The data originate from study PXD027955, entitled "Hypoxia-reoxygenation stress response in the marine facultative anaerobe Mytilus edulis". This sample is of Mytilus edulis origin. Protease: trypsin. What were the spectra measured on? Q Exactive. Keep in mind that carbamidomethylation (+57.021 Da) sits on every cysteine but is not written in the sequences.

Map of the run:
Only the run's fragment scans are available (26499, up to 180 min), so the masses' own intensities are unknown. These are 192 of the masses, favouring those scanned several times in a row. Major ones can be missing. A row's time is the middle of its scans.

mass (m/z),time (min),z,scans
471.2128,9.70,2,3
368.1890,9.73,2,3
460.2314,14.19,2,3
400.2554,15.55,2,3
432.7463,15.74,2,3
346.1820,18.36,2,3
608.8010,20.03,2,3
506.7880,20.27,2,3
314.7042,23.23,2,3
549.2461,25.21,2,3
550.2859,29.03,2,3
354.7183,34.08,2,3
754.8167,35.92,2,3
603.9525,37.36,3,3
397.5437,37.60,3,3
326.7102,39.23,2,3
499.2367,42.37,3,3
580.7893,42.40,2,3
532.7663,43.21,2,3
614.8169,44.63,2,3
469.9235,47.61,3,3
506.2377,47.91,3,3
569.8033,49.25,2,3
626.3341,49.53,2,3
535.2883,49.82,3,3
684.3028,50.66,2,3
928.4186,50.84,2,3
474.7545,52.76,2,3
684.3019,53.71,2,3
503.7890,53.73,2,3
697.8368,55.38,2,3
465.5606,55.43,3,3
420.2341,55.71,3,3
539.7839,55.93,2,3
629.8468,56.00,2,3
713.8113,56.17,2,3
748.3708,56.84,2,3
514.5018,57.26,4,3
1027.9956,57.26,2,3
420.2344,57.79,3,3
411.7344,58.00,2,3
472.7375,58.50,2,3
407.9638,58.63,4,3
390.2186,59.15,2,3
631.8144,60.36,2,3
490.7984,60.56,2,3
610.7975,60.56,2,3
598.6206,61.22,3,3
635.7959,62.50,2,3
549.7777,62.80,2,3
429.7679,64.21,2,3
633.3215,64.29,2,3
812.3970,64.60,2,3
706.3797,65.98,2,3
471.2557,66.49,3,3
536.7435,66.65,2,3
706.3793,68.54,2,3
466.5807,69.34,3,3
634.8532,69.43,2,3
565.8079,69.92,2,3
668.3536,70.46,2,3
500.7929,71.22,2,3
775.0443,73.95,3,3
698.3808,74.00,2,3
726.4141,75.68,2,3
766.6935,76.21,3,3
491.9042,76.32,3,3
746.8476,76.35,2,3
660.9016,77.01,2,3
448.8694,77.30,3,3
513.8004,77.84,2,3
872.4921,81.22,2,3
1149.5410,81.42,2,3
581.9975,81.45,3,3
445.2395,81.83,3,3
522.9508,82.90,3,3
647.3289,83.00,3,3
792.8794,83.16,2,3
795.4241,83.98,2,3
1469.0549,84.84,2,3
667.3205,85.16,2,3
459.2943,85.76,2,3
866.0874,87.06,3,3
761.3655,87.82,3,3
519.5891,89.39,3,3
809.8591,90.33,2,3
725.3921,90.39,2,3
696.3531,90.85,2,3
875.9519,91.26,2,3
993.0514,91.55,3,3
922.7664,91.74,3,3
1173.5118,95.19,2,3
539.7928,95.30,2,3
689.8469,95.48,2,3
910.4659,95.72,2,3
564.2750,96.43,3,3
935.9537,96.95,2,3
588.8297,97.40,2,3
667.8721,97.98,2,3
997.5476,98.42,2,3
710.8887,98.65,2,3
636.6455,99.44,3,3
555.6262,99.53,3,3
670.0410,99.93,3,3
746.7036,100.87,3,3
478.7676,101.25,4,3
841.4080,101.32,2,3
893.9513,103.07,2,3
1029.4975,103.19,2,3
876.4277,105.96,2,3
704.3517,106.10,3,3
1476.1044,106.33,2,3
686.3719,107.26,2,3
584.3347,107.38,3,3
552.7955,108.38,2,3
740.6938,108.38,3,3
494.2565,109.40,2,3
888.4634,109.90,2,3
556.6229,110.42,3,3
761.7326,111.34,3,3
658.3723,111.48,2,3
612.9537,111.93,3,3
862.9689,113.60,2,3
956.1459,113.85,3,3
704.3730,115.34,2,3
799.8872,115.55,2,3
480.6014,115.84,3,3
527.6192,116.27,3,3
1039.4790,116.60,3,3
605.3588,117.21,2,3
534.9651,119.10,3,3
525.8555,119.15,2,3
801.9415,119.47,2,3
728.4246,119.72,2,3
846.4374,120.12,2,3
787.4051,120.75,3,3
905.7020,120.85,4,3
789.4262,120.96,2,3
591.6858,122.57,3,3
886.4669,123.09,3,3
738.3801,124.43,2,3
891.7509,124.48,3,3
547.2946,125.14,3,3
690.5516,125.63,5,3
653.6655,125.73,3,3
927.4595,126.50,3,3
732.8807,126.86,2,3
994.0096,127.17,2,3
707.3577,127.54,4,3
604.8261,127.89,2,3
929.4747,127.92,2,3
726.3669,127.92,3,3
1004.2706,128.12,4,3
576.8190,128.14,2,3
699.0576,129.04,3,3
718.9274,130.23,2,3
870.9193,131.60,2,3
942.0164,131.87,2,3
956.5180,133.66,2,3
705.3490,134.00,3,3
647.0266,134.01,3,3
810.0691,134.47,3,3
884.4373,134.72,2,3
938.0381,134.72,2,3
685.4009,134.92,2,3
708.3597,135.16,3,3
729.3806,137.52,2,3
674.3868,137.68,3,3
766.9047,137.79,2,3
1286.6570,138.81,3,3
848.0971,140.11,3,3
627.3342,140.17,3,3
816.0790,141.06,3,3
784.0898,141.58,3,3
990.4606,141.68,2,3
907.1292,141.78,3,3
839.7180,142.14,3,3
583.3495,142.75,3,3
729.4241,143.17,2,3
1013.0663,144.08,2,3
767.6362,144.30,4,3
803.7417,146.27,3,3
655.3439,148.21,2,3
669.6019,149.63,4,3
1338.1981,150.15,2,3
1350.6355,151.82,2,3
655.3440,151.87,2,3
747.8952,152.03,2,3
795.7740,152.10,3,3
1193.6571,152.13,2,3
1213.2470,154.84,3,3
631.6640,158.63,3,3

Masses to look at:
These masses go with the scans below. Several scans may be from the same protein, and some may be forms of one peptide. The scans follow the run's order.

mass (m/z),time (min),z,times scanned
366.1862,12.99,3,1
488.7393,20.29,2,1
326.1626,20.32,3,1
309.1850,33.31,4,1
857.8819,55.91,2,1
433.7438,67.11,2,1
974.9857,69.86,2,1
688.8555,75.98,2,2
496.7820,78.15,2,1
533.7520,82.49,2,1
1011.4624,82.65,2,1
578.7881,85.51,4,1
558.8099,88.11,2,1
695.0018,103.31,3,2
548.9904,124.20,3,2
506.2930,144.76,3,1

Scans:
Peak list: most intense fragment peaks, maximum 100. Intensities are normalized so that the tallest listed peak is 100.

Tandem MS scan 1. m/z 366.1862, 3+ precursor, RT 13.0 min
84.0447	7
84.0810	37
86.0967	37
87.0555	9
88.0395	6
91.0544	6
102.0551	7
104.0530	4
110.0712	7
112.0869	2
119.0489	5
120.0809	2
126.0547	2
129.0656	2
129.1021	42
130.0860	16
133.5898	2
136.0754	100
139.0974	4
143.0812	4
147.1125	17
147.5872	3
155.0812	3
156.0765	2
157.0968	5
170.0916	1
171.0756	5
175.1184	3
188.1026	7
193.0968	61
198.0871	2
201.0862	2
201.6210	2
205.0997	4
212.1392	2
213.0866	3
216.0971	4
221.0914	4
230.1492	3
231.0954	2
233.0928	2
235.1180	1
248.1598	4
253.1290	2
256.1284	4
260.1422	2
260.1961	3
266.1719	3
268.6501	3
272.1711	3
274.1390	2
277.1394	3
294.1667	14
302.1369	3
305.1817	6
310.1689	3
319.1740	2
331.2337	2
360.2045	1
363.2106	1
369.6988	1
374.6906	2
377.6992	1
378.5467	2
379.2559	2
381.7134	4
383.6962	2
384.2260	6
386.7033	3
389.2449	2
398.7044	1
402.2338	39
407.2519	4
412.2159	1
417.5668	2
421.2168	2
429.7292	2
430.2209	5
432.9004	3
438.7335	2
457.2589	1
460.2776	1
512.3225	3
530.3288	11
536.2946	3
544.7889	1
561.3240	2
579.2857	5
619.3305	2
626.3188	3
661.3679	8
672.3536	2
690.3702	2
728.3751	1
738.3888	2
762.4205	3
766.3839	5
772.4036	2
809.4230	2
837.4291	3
Interpreted peaks:
immonium K-NH3 84.0810
immonium N 87.0555
immonium M 104.0530
y1-H2O 129.1021
y1-NH3 130.0860
immonium Y 136.0754
y1 147.1125
internal PG 155.0812
internal NT-CO 188.1026
a2 193.0968
internal NT-H2O 198.0871
y4²⁺ 201.6210
internal TM-CO 205.0997
internal NT 216.0971
b2 221.0914
y2-H2O 230.1492
internal TM 233.0928
y2 248.1598
internal PGT 256.1284
internal MK 260.1422
y3 305.1817
y7²⁺ 381.7134
y4-H2O 384.2260
y4 402.2338
y8-H2O²⁺ 429.7292
y8-NH3²⁺ 430.2209
y8²⁺ 438.7335
y5-H2O 512.3225
y5 530.3288
y6 661.3679
y7 762.4205
Proposed sequence: GYNTMKPGTK
Est. probability: 0.99
From: DUOX (MEDL_49121, A0A8S3TS27)

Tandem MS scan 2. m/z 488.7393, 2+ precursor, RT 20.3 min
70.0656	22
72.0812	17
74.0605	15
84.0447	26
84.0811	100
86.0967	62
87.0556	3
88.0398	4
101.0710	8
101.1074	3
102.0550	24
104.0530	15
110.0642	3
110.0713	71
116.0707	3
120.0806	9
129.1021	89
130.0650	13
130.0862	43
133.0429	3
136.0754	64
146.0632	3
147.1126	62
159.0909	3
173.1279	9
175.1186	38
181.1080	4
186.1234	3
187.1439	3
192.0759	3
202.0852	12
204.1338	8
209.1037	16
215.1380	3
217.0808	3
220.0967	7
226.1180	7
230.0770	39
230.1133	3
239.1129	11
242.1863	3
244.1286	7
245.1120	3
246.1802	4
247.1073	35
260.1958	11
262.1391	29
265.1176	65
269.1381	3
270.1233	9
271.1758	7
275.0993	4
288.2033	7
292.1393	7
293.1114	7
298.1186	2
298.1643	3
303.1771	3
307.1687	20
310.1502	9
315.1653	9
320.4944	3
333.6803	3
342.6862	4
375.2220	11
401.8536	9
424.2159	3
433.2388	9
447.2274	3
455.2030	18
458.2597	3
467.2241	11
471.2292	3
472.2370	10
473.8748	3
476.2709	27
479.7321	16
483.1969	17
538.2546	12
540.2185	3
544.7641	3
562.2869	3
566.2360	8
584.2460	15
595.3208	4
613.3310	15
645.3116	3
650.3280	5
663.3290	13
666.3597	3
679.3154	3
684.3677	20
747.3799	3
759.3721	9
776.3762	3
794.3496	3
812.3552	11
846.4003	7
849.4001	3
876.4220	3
Interpreted peaks:
immonium T 74.0605
immonium E-H2O 84.0447
immonium K-NH3 84.0811
immonium L/I 86.0967
immonium D 88.0398
immonium K 101.1074
a1 102.0550
immonium H 110.0713
y1-H2O 129.1021
y1-NH3 130.0862
immonium Y 136.0754
y1 147.1126
internal AH-CO 181.1080
internal TL-CO 187.1439
internal AH 209.1037
internal TL 215.1380
internal HT 239.1129
y2-H2O 244.1286
y2-NH3 245.1120
y2 262.1391
a2 265.1176
b2-H2O 275.0993
internal AHT-H2O 292.1393
b2 293.1114
y5-H2O²⁺ 298.1643
y5²⁺ 307.1687
internal AHT 310.1502
y6-H2O²⁺ 333.6803
y6²⁺ 342.6862
y3 375.2220
y7²⁺ 424.2159
y4-H2O 458.2597
internal HTLD 467.2241
y4 476.2709
precursor-H2O²⁺ 479.7321
b4-H2O 483.1969
b5-H2O 584.2460
y5-H2O 595.3208
y5 613.3310
y6-H2O 666.3597
y6 684.3677
b7-H2O 812.3552
Proposed sequence: EYAHTLDK
Est. probability: 0.99
From: DUOX (MEDL_49121, A0A8S3TS27)

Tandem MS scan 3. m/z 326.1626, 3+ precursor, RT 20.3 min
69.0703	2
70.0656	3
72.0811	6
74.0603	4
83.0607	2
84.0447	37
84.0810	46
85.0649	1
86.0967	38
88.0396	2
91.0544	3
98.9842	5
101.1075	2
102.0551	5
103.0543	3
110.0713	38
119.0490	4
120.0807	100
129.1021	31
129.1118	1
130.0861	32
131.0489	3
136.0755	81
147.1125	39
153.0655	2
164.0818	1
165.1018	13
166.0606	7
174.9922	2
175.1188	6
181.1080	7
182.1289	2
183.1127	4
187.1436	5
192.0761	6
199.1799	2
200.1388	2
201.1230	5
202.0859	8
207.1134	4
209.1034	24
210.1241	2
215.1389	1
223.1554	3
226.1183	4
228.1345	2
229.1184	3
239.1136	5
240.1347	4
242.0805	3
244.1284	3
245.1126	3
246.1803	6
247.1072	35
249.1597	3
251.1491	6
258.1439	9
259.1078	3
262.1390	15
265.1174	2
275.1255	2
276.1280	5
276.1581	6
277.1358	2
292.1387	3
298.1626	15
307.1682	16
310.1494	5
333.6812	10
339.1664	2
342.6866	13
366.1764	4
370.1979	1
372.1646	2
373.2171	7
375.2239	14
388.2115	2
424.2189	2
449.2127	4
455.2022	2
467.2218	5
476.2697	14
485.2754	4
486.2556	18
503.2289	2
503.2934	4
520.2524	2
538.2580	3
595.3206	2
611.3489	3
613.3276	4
The same neutral mass as scan 2, at another charge and at about the same time. The peaks in common include scan 2's y1, y2, y3, y4, y5, y5²⁺, y6²⁺ and y7²⁺.
Interpreted peaks:
y1²⁺ 74.0603
immonium E-H2O 84.0447
immonium K-NH3 84.0810
immonium L/I 86.0967
immonium D 88.0396
immonium K 101.1075
a1 102.0551
immonium H 110.0713
y1-H2O 129.1021
y1-NH3 130.0861
immonium Y 136.0755
y1 147.1125
y2-H2O 244.1284
y2-NH3 245.1126
y2 262.1390
a2 265.1174
internal AHT-H2O 292.1387
y5-H2O²⁺ 298.1626
y5²⁺ 307.1682
internal AHT 310.1494
y6-H2O²⁺ 333.6812
y6²⁺ 342.6866
internal YAH 372.1646
y3 375.2239
y7²⁺ 424.2189
internal HTLD 467.2218
y4 476.2697
y5-H2O 595.3206
y5 613.3276
Proposed sequence: EYAHTLDK
Est. probability: 0.99
From: DUOX (MEDL_49121, A0A8S3TS27)

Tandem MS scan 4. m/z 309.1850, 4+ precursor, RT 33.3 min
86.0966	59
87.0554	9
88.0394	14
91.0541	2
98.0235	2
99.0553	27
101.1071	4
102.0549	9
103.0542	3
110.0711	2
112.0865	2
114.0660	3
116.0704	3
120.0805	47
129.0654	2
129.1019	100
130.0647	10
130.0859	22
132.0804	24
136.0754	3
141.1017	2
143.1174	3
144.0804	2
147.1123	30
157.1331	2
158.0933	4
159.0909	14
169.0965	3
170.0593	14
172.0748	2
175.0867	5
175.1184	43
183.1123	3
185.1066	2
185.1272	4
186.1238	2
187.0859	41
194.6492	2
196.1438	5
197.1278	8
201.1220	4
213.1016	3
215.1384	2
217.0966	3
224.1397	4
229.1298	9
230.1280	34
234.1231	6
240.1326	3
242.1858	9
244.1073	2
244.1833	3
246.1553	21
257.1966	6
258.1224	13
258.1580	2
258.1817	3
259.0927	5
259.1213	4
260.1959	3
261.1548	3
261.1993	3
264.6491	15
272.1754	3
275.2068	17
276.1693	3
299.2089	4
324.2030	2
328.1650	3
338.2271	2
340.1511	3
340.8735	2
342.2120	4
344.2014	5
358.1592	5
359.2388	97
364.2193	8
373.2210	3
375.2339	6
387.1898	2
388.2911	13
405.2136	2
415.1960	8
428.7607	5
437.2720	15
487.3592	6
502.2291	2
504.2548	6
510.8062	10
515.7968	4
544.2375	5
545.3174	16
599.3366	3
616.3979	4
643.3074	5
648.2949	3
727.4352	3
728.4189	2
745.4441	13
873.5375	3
Interpreted peaks:
immonium L/I 86.0966
immonium N 87.0554
immonium K 101.1071
immonium E 102.0549
immonium F 120.0805
y1-H2O 129.1019
y1-NH3 130.0859
y1 147.1123
a2 186.1238
y3²⁺ 194.6492
y4²⁺ 244.1833
y2-H2O 257.1966
y2-NH3 258.1817
y2 275.2068
internal EEV-H2O 340.1511
y8³⁺ 340.8735
internal EEV 358.1592
y6-H2O²⁺ 364.2193
y6²⁺ 373.2210
y3 388.2911
internal FKE 405.2136
y7-NH3²⁺ 428.7607
y7²⁺ 437.2720
y4 487.3592
y8²⁺ 510.8062
y5 616.3979
y6-H2O 727.4352
y6-NH3 728.4189
y6 745.4441
y7 873.5375
Proposed sequence: VNFKEEVIKK
Est. probability: 0.99
From: DUOX (MEDL_49121, A0A8S3TS27)

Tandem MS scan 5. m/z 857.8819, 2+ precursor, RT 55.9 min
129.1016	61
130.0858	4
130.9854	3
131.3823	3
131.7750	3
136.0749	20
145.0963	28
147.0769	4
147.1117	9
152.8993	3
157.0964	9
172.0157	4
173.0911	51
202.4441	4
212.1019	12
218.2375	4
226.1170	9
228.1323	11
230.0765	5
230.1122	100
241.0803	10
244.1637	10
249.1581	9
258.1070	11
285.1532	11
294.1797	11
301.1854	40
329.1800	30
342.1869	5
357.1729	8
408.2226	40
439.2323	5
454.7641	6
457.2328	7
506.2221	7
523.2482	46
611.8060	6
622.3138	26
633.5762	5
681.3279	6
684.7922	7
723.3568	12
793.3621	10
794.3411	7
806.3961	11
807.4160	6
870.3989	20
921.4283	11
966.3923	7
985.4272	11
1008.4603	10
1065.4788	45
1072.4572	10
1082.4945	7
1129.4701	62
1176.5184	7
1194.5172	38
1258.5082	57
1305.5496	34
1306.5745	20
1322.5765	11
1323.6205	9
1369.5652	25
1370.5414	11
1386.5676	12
Interpreted peaks:
y1-H2O 129.1016
y1-NH3 130.0858
a2 145.0963
y1 147.1117
internal GV 157.0964
b2 173.0911
b3-H2O 212.1019
internal VQ 228.1323
internal DN 230.0765
b3 230.1122
internal QE 258.1070
internal GVQ 285.1532
y2 294.1797
a4 301.1854
b4 329.1800
internal VQE 357.1729
y3 408.2226
b5-H2O 439.2323
b5 457.2328
y4-NH3 506.2221
y4 523.2482
y5 622.3138
y12-H2O²⁺ 684.7922
y6 723.3568
y7-CH4SO 806.3961
y7 870.3989
y8-CH4SO 921.4283
y8 985.4272
y9-CH4SO 1008.4603
y10-CH4SO 1065.4788
y9 1072.4572
y10 1129.4701
y11-CH4SO 1194.5172
y11 1258.5082
y12-CH4SO 1322.5765
y12-NH3 1369.5652
y12 1386.5676
Proposed sequence: TAGVQEGSDM[+15.9949]TVDNFK
Est. probability: 0.99
From: DUOX (MEDL_49121, A0A8S3TS27)

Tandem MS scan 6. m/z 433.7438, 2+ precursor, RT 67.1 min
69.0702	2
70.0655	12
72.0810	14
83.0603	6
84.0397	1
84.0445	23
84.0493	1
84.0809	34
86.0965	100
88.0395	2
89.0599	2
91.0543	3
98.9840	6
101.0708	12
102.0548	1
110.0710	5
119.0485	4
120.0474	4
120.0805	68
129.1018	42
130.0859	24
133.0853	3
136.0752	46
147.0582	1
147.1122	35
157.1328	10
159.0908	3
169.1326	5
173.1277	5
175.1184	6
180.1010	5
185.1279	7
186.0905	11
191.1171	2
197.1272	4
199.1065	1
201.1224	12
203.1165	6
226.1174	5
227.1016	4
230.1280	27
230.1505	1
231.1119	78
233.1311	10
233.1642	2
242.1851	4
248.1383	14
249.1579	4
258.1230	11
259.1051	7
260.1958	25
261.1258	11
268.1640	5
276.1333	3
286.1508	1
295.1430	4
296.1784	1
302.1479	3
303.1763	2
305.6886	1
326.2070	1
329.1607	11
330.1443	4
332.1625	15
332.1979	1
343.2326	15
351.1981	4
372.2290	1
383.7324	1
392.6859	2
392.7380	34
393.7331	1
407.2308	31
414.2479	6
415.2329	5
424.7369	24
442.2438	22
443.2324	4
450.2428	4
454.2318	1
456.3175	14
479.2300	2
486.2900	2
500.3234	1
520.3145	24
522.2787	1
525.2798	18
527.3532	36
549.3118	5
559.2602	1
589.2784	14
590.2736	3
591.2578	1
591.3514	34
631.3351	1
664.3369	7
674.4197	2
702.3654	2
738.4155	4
Interpreted peaks:
immonium Q-NH3 84.0445
immonium K-NH3 84.0809
immonium L/I 86.0965
a1 101.0708
immonium F 120.0805
y1-H2O 129.1018
y1-NH3 130.0859
y1 147.1122
internal AL-CO 157.1328
internal AL 185.1279
internal LM[+15.9949]-CO 233.1311
y2-H2O 242.1851
a2 248.1383
b2-H2O 258.1230
b2-NH3 259.1051
y2 260.1958
internal LM[+15.9949] 261.1258
b2 276.1333
y5²⁺ 296.1784
b3-H2O 329.1607
b3-NH3 330.1443
internal ALM[+15.9949] 332.1625
internal FAL 332.1979
y3-CH4SO 343.2326
y3 407.2308
precursor-H2O²⁺ 424.7369
b4-H2O 442.2438
y4-CH4SO 456.3175
internal FALM[+15.9949] 479.2300
y4 520.3145
y5-CH4SO 527.3532
b5-H2O 589.2784
y5 591.3514
y6-CH4SO 674.4197
b6-H2O 702.3654
y6 738.4155
Proposed sequence: QFALM[+15.9949]IK
Est. probability: 0.99
From: DUOX (MEDL_49121, A0A8S3TS27)

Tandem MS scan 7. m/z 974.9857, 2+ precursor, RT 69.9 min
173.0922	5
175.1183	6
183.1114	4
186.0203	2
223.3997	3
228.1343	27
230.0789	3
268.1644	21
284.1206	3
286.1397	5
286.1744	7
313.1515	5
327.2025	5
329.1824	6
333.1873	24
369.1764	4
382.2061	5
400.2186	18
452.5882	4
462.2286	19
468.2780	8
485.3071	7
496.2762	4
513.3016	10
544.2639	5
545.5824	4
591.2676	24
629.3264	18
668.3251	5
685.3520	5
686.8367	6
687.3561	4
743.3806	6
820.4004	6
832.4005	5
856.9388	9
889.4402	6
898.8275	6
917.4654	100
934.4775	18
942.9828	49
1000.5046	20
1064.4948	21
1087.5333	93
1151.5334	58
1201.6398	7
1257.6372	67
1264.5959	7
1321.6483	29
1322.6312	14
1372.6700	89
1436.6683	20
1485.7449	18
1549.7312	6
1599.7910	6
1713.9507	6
Interpreted peaks:
b2 173.0922
y1 175.1183
internal LN 228.1343
b3-H2O 268.1644
internal LDG 286.1397
b3 286.1744
internal PTK 327.2025
internal TLN 329.1824
y3 333.1873
b4-H2O 382.2061
b4 400.2186
y4 462.2286
a5 485.3071
b5-NH3 496.2762
b5 513.3016
y5 591.2676
b7-NH3 668.3251
b7 685.3520
y7 820.4004
y15²⁺ 832.4005
y8 917.4654
precursor-CH4SO²⁺ 942.9828
y9-CH4SO 1000.5046
y9 1064.4948
y10-CH4SO 1087.5333
y10 1151.5334
y12-CH4SO 1257.6372
y11 1264.5959
y12 1321.6483
y13-CH4SO 1372.6700
y13 1436.6683
y14-CH4SO 1485.7449
y14 1549.7312
y15-CH4SO 1599.7910
Proposed sequence: ATLNLDGISM[+15.9949]PTKEEGTR
Est. probability: 0.99
From: DUOX (MEDL_49121, A0A8S3TS27)

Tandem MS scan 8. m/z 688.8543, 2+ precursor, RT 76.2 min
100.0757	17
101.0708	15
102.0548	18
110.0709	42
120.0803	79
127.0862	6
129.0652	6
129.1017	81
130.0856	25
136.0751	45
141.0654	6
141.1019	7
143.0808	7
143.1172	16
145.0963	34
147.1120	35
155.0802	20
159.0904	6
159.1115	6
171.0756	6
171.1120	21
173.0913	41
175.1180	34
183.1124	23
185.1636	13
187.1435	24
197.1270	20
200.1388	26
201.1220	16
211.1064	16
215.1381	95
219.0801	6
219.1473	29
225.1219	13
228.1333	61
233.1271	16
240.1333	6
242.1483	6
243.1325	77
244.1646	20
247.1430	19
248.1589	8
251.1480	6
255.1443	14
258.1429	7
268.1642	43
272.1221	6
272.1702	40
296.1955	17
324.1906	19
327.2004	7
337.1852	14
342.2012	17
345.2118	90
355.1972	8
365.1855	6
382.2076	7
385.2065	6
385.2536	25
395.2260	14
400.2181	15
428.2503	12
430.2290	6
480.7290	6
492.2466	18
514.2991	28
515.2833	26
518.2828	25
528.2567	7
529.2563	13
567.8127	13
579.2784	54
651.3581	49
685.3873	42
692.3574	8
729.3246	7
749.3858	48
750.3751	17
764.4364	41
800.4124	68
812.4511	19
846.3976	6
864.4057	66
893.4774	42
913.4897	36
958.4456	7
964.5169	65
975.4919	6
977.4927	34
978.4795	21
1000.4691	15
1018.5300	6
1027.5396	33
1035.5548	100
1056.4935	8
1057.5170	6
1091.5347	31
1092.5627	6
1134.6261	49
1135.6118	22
Against scan 7, this peptide measures about 572.26 Da lighter. Shared peaks include scan 7's b2 and b4. Moved by the same mass: scan 7's y8 to 345.2118 (y3 here), y10 to 579.2784 (y5 here), y12 to 749.3858 (y7 here), y13 to 864.4057 (y8 here).
Interpreted peaks:
y1-H2O 129.1017
y1-NH3 130.0856
a2 145.0963
y1 147.1120
b2-H2O 155.0802
b2 173.0913
internal GIS-H2O 240.1333
y2 248.1589
internal GIS 258.1429
b3-H2O 268.1642
y3-H2O 327.2004
y3 345.2118
b4-H2O 382.2076
b4 400.2181
y4-CH4SO 428.2503
y4 492.2466
y5-CH4SO 515.2833
y5 579.2784
y7-CH4SO 685.3873
y6 692.3574
y7 749.3858
y8-CH4SO 800.4124
y8-H2O 846.3976
y8 864.4057
y9-CH4SO 913.4897
y9 977.4927
y10-CH4SO 1027.5396
y10 1091.5347
Proposed sequence: ATLNLDGISM[+15.9949]PTK
Est. probability: 0.99
From: DUOX (MEDL_49121, A0A8S3TS27)

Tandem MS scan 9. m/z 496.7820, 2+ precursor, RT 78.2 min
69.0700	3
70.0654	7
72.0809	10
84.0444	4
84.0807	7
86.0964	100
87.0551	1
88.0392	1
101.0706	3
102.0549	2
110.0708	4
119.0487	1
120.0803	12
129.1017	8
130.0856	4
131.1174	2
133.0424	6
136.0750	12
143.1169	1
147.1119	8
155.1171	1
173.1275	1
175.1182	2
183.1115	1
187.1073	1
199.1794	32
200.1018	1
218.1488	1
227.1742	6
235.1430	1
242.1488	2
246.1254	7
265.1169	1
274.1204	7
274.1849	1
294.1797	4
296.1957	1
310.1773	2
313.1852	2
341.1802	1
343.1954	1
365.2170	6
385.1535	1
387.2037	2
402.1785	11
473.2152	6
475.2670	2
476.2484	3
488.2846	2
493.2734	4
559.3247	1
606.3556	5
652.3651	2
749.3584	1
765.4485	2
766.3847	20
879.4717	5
Interpreted peaks:
immonium Q-NH3 84.0444
immonium K-NH3 84.0807
immonium L/I 86.0964
immonium Q 101.0706
immonium F 120.0803
y1-H2O 129.1017
y1-NH3 130.0856
immonium C(cam) 133.0424
y1 147.1119
a2 199.1794
internal QA 200.1018
b2 227.1742
internal LQ 242.1488
internal IC-CO 246.1254
internal IC 274.1204
y2 294.1797
internal LQA 313.1852
y3 365.2170
b3 387.2037
internal CLQ 402.1785
internal CLQA 473.2152
y4-H2O 475.2670
y4-NH3 476.2484
y4 493.2734
y5 606.3556
y6-NH3 749.3584
y6 766.3847
y7 879.4717
Proposed sequence: IICLQAFK
Est. probability: 0.99
From: DUOX (MEDL_49121, A0A8S3TS27)

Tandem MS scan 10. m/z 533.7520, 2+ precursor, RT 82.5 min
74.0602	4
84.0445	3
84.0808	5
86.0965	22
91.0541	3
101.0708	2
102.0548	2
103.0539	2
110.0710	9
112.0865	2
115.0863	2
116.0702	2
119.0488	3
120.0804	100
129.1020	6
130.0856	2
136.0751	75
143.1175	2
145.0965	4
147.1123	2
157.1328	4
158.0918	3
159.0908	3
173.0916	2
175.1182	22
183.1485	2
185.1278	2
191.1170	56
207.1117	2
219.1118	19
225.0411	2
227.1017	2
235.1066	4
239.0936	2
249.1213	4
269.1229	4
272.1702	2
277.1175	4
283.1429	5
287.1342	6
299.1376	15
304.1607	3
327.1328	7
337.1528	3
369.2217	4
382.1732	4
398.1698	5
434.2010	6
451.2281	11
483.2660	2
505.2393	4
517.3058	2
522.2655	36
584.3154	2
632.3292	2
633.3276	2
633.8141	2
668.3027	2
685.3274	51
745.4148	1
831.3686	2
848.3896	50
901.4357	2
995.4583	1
Interpreted peaks:
immonium E-H2O 84.0445
immonium E 102.0548
immonium R-NH3 112.0865
immonium F 120.0804
immonium Y 136.0751
y1-NH3 158.0918
y1 175.1182
a2 191.1170
internal YA-CO 207.1117
b2 219.1118
internal YA 235.1066
internal FE-CO 249.1213
internal FE 277.1175
y2-NH3 287.1342
internal YY-CO 299.1376
y2 304.1607
internal YY 327.1328
b3 382.1732
internal YYA 398.1698
y3-NH3 434.2010
y3 451.2281
y4-NH3 505.2393
y4 522.2655
y5-NH3 668.3027
y5 685.3274
y6-NH3 831.3686
y6 848.3896
y7 995.4583
Proposed sequence: AFYYAFER
Est. probability: 0.99
From: DUOX (MEDL_49121, A0A8S3TS27)

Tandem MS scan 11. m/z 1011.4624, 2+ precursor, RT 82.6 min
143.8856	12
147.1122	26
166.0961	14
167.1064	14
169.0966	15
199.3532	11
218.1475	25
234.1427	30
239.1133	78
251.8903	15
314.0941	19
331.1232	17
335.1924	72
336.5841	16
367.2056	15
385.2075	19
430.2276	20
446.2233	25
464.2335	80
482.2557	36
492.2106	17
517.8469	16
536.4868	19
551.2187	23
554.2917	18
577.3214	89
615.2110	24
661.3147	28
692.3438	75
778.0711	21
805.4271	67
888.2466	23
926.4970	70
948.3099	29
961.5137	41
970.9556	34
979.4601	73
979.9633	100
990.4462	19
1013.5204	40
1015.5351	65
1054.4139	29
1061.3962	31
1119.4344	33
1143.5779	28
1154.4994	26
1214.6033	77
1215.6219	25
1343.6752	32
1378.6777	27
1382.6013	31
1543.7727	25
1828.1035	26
Interpreted peaks:
y1 147.1122
y2 234.1427
b2 239.1133
y3 335.1924
internal DLGV 385.2075
y4-H2O 446.2233
y4 464.2335
b5-CH4SO 551.2187
y5 577.3214
b5 615.2110
y6 692.3438
y7 805.4271
b8 948.3099
y9 961.5137
precursor-CH4SO²⁺ 979.4601
precursor-CH4SO²⁺ isotope 979.9633
b9 1061.3962
Proposed sequence: HTNM[+15.9949]DAM[+15.9949]DLGVLDIETSK
Est. probability: 0.99
From: DUOX (MEDL_49121, A0A8S3TS27)

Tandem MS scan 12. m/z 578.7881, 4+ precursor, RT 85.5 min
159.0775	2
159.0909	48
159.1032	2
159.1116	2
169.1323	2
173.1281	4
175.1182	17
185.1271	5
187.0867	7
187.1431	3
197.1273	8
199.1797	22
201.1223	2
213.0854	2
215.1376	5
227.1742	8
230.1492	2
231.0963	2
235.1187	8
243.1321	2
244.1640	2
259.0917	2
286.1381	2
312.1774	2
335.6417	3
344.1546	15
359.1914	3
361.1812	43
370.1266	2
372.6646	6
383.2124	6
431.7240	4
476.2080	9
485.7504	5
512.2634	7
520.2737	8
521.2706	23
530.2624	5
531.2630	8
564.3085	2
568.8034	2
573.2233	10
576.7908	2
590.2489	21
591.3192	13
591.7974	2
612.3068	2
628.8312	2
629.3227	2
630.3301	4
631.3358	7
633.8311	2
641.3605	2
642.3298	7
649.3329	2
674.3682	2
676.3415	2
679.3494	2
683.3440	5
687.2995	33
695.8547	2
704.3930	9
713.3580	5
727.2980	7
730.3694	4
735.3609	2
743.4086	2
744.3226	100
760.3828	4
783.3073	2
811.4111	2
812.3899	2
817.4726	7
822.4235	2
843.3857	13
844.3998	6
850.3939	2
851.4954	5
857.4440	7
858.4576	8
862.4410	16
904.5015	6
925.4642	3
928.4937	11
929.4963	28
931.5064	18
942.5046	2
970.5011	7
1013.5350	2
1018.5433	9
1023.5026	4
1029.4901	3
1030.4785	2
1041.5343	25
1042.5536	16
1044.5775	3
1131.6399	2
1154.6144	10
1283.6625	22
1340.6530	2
Interpreted peaks:
immonium W 159.0909
y1 175.1182
internal LA 185.1271
b2 230.1492
internal PH 235.1187
internal IE 243.1321
y6-NH3²⁺ 335.6417
y6²⁺ 344.1546
b3 359.1914
y3 361.1812
y7²⁺ 372.6646
y4 476.2080
b8²⁺ 485.7504
b9-H2O²⁺ 512.2634
b9²⁺ 521.2706
b10-H2O²⁺ 568.8034
y5-NH3 573.2233
y5 590.2489
internal PHTYL 612.3068
b11²⁺ 642.3298
b6-H2O 676.3415
internal PHTYLA 683.3440
y6 687.2995
y7-NH3 727.2980
y7 744.3226
y8 843.3857
a8 942.5046
b8 970.5011
a9 1013.5350
b9 1041.5343
b10 1154.6144
b11 1283.6625
Proposed sequence: TKEPHTYLAIEWVGPNDGER
Est. probability: 0.99
From: DUOX (MEDL_49121, A0A8S3TS27)
Likely interfering peptide: LTEEELNSLIAHAHR, 3+, precursor 578.30. Ions: b2 215.1376, y2 312.1774, y3 383.2124, y4 520.2737, y6 704.3930, y7 817.4726, y8 904.5015, y9 1018.5433, y10 1131.6399

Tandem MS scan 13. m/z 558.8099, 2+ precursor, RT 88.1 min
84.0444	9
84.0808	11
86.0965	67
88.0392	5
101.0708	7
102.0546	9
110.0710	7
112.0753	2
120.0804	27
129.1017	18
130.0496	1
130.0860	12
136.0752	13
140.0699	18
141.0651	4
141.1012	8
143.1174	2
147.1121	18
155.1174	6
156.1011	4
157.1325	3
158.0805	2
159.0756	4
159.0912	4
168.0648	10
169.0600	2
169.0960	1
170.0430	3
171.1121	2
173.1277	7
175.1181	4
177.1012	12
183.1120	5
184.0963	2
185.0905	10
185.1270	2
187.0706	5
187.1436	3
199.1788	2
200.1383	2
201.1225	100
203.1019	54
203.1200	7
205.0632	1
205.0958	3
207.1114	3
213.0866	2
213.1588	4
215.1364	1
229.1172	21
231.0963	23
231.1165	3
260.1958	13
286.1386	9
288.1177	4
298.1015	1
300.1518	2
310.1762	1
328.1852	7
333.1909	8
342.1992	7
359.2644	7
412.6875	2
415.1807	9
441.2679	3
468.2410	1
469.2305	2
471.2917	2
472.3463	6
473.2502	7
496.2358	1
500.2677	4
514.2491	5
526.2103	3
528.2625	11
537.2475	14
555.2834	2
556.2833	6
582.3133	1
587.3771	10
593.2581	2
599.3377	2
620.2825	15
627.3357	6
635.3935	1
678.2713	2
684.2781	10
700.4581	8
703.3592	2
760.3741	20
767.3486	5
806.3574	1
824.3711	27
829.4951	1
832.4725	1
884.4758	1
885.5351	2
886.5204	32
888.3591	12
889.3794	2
Interpreted peaks:
immonium E-H2O 84.0444
immonium K-NH3 84.0808
immonium L/I 86.0965
immonium D 88.0392
immonium E 102.0546
y1-H2O 129.1017
y1-NH3 130.0860
y1 147.1121
a2 203.1019
b2-H2O 213.0866
b2 231.0963
y2 260.1958
b3 288.1177
internal GEI 300.1518
internal DLV 328.1852
internal IDL 342.1992
y3 359.2644
internal GEID 415.1807
internal IDLV 441.2679
y4 472.3463
y5 587.3771
y6 700.4581
y7 829.4951
y8 886.5204
Proposed sequence: TEGEIDLVLK
Est. probability: 0.99
From: DUOX (MEDL_49121, A0A8S3TS27)

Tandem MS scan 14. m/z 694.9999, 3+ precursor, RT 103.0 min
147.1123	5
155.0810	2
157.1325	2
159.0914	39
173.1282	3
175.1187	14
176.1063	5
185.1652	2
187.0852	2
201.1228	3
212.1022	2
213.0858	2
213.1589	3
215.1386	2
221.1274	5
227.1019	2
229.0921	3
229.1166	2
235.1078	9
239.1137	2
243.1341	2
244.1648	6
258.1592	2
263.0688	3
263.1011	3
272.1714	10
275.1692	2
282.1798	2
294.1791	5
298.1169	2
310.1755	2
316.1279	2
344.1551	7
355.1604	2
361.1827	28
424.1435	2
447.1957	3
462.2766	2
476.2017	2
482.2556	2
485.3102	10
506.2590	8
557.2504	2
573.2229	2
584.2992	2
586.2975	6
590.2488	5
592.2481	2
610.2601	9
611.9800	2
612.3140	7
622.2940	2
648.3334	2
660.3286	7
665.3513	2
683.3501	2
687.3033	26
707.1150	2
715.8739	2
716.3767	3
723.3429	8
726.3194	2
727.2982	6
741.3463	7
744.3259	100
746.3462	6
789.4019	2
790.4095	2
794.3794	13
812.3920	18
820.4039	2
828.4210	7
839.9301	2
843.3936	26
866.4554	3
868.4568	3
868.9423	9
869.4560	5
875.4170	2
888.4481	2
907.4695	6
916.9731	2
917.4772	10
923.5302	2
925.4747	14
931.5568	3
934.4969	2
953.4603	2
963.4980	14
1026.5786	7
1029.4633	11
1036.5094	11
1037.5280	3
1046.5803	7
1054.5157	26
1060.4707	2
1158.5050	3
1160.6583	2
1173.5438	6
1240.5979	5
Relative to scan 12, this peptide measures about 229.15 Da lighter. The peaks in common include scan 12's y1, y3, y4, y5, y6, y6²⁺, y7 and y8. Moved by the same mass: that scan's b8 to 741.3463 (b6 here), b9 to 812.3920 (b7 here), b10 to 925.4747 (b8 here), b11 to 1054.5157 (b9 here).
Interpreted peaks:
internal GP 155.0810
immonium W 159.0914
y1 175.1187
internal PN 212.1022
internal IE-CO 215.1386
b2 227.1019
internal HT 239.1137
internal IE 243.1341
internal EW-H2O 298.1169
internal EW 316.1279
y6²⁺ 344.1551
y3 361.1827
b4-H2O 447.1957
y4 476.2017
y5-NH3 573.2229
y5 590.2488
b5-H2O 610.2601
internal PHTYL 612.3140
internal PHTYLA 683.3501
y6 687.3033
b6-H2O 723.3429
y7-H2O 726.3194
y7-NH3 727.2982
b6 741.3463
y7 744.3259
b7-H2O 794.3794
b7 812.3920
y8 843.3936
b8-H2O 907.4695
b8 925.4747
y9 1029.4633
b9-H2O 1036.5094
b9 1054.5157
y10 1158.5050
b10 1240.5979
Proposed sequence: EPHTYLAIEWVGPNDGER
Est. probability: 0.99
From: DUOX (MEDL_49121, A0A8S3TS27)

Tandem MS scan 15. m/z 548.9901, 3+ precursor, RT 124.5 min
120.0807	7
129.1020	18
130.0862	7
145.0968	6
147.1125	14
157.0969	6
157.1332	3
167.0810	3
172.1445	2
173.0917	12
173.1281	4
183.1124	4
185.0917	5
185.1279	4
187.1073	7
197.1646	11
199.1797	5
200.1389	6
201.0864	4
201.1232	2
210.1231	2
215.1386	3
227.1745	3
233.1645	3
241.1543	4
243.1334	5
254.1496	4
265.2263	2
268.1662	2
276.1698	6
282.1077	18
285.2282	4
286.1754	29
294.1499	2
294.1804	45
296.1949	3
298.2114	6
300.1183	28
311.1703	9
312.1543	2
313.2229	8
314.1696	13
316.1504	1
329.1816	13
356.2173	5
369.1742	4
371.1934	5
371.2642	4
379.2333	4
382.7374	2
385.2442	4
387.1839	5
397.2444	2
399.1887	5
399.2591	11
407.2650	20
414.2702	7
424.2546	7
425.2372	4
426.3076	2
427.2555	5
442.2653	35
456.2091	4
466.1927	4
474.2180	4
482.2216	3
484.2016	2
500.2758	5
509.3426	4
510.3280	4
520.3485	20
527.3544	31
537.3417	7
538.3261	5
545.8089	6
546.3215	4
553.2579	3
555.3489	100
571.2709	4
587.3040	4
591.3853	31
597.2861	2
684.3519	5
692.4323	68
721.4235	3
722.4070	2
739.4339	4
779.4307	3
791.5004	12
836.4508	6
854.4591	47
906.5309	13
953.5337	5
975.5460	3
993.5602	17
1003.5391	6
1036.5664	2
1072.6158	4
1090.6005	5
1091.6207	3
Interpreted peaks:
immonium F 120.0807
y1-H2O 129.1020
y1-NH3 130.0862
internal TA-CO 145.0968
y1 147.1125
internal PS-CO 157.0969
internal AL-CO 157.1332
internal PS-H2O 167.0810
a2 172.1445
internal TA 173.0917
internal VT-CO 173.1281
b2-NH3 183.1124
internal PS 185.0917
internal AL 185.1279
internal LL-CO 199.1797
b2 200.1389
internal AE 201.0864
internal VT 201.1232
internal EL-CO 215.1386
internal LL 227.1745
internal EL 243.1334
internal TAL-H2O 268.1662
y2-H2O 276.1698
internal PSD-H2O 282.1077
internal TAL 286.1754
y2 294.1804
y5²⁺ 296.1949
internal ALI 298.2114
internal PSD 300.1183
b3-H2O 311.1703
b3-NH3 312.1543
internal AEL 314.1696
internal DVT 316.1504
b3 329.1816
internal ELL 356.2173
internal VTAL 385.2442
internal DVTA 387.1839
internal PSDV 399.1887
internal TALI 399.2591
y3 407.2650
a4 414.2702
b4-H2O 424.2546
b4-NH3 425.2372
internal AELL 427.2555
b4 442.2653
y4 520.3485
a5 527.3544
b5-H2O 537.3417
b5-NH3 538.3261
y10²⁺ 545.8089
b5 555.3489
internal PSDVTA 571.2709
y5 591.3853
y6 692.4323
b7-H2O 721.4235
b7-NH3 722.4070
b7 739.4339
y7 791.5004
b8-H2O 836.4508
b8 854.4591
y8 906.5309
b9 953.5337
y9-H2O 975.5460
y9 993.5602
b10-H2O 1036.5664
Proposed sequence: KAELLPSDVTALIFK
Est. probability: 0.99
From: DUOX (MEDL_49121, A0A8S3TS27)

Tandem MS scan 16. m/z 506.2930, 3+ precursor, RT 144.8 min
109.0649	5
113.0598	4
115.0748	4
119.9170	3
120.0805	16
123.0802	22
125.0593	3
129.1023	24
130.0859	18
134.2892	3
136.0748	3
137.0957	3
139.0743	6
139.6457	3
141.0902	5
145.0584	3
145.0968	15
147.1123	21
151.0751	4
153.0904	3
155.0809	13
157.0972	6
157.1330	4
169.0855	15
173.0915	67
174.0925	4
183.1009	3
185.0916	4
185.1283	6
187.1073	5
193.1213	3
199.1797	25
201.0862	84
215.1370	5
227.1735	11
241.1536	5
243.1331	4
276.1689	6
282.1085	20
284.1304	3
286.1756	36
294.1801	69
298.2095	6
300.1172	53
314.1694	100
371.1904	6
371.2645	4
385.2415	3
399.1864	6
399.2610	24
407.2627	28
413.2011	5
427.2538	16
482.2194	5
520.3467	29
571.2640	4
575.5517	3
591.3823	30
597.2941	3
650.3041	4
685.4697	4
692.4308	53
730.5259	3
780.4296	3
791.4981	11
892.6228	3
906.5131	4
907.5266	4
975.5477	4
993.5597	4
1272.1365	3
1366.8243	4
Relative to scan 15, this peptide measures about 128.09 Da lighter. Shared peaks include scan 15's y1, y2, y3, y4, y5, y6, y7 and y9. Moved by the same mass: that scan's b3 to 201.0862 (b2 here), b4 to 314.1694 (b3 here), b5 to 427.2538 (b4 here).
Interpreted peaks:
immonium F 120.0805
y1-H2O 129.1023
y1-NH3 130.0859
y1 147.1123
internal PS-CO 157.0972
internal AL-CO 157.1330
a2 173.0915
a2 isotope 174.0925
internal PS 185.0916
internal AL 185.1283
internal LL-CO 199.1797
b2 201.0862
internal EL-CO 215.1370
internal LL 227.1735
internal EL 243.1331
y2-H2O 276.1689
internal PSD-H2O 282.1085
a3 286.1756
y2 294.1801
internal ALI 298.2095
internal PSD 300.1172
b3 314.1694
internal VTAL 385.2415
internal PSDV 399.1864
a4 399.2610
y3 407.2627
internal LPSD 413.2011
b4 427.2538
y4 520.3467
y5 591.3823
y6 692.4308
y7 791.4981
y9-H2O 975.5477
y9 993.5597
Proposed sequence: AELLPSDVTALIFK
Est. probability: 0.99
From: DUOX (MEDL_49121, A0A8S3TS27)

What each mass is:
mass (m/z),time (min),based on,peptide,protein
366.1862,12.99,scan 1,GYNTMKPGTK,DUOX (A0A8S3TS27)
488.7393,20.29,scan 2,EYAHTLDK,DUOX (A0A8S3TS27)
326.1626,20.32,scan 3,EYAHTLDK,DUOX (A0A8S3TS27)
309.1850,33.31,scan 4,VNFKEEVIKK,DUOX (A0A8S3TS27)
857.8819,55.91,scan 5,TAGVQEGSDM[+15.9949]TVDNFK,DUOX (A0A8S3TS27)
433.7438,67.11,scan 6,QFALM[+15.9949]IK,DUOX (A0A8S3TS27)
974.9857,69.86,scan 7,ATLNLDGISM[+15.9949]PTKEEGTR,DUOX (A0A8S3TS27)
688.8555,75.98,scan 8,ATLNLDGISM[+15.9949]PTK,DUOX (A0A8S3TS27)
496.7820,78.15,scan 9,IICLQAFK,DUOX (A0A8S3TS27)
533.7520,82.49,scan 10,AFYYAFER,DUOX (A0A8S3TS27)
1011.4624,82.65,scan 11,HTNM[+15.9949]DAM[+15.9949]DLGVLDIETSK,DUOX (A0A8S3TS27)
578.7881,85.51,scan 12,TKEPHTYLAIEWVGPNDGER,DUOX (A0A8S3TS27)
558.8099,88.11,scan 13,TEGEIDLVLK,DUOX (A0A8S3TS27)
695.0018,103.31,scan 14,EPHTYLAIEWVGPNDGER,DUOX (A0A8S3TS27)
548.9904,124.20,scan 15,KAELLPSDVTALIFK,DUOX (A0A8S3TS27)
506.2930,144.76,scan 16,AELLPSDVTALIFK,DUOX (A0A8S3TS27)

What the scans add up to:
- Scans 1, 2, 3, 4, 5, 6, 7, 8, 9, 10, 11, 12, 13, 14, 15 and 16: 15 peptides of DUOX (MEDL_49121, A0A8S3TS27). These scans cover residues 158-177, 232-241, 269-278, 296-321, 401-407, 432-447, 454-479, 496-505, 565-572 and 779-793 of its 1052 residues.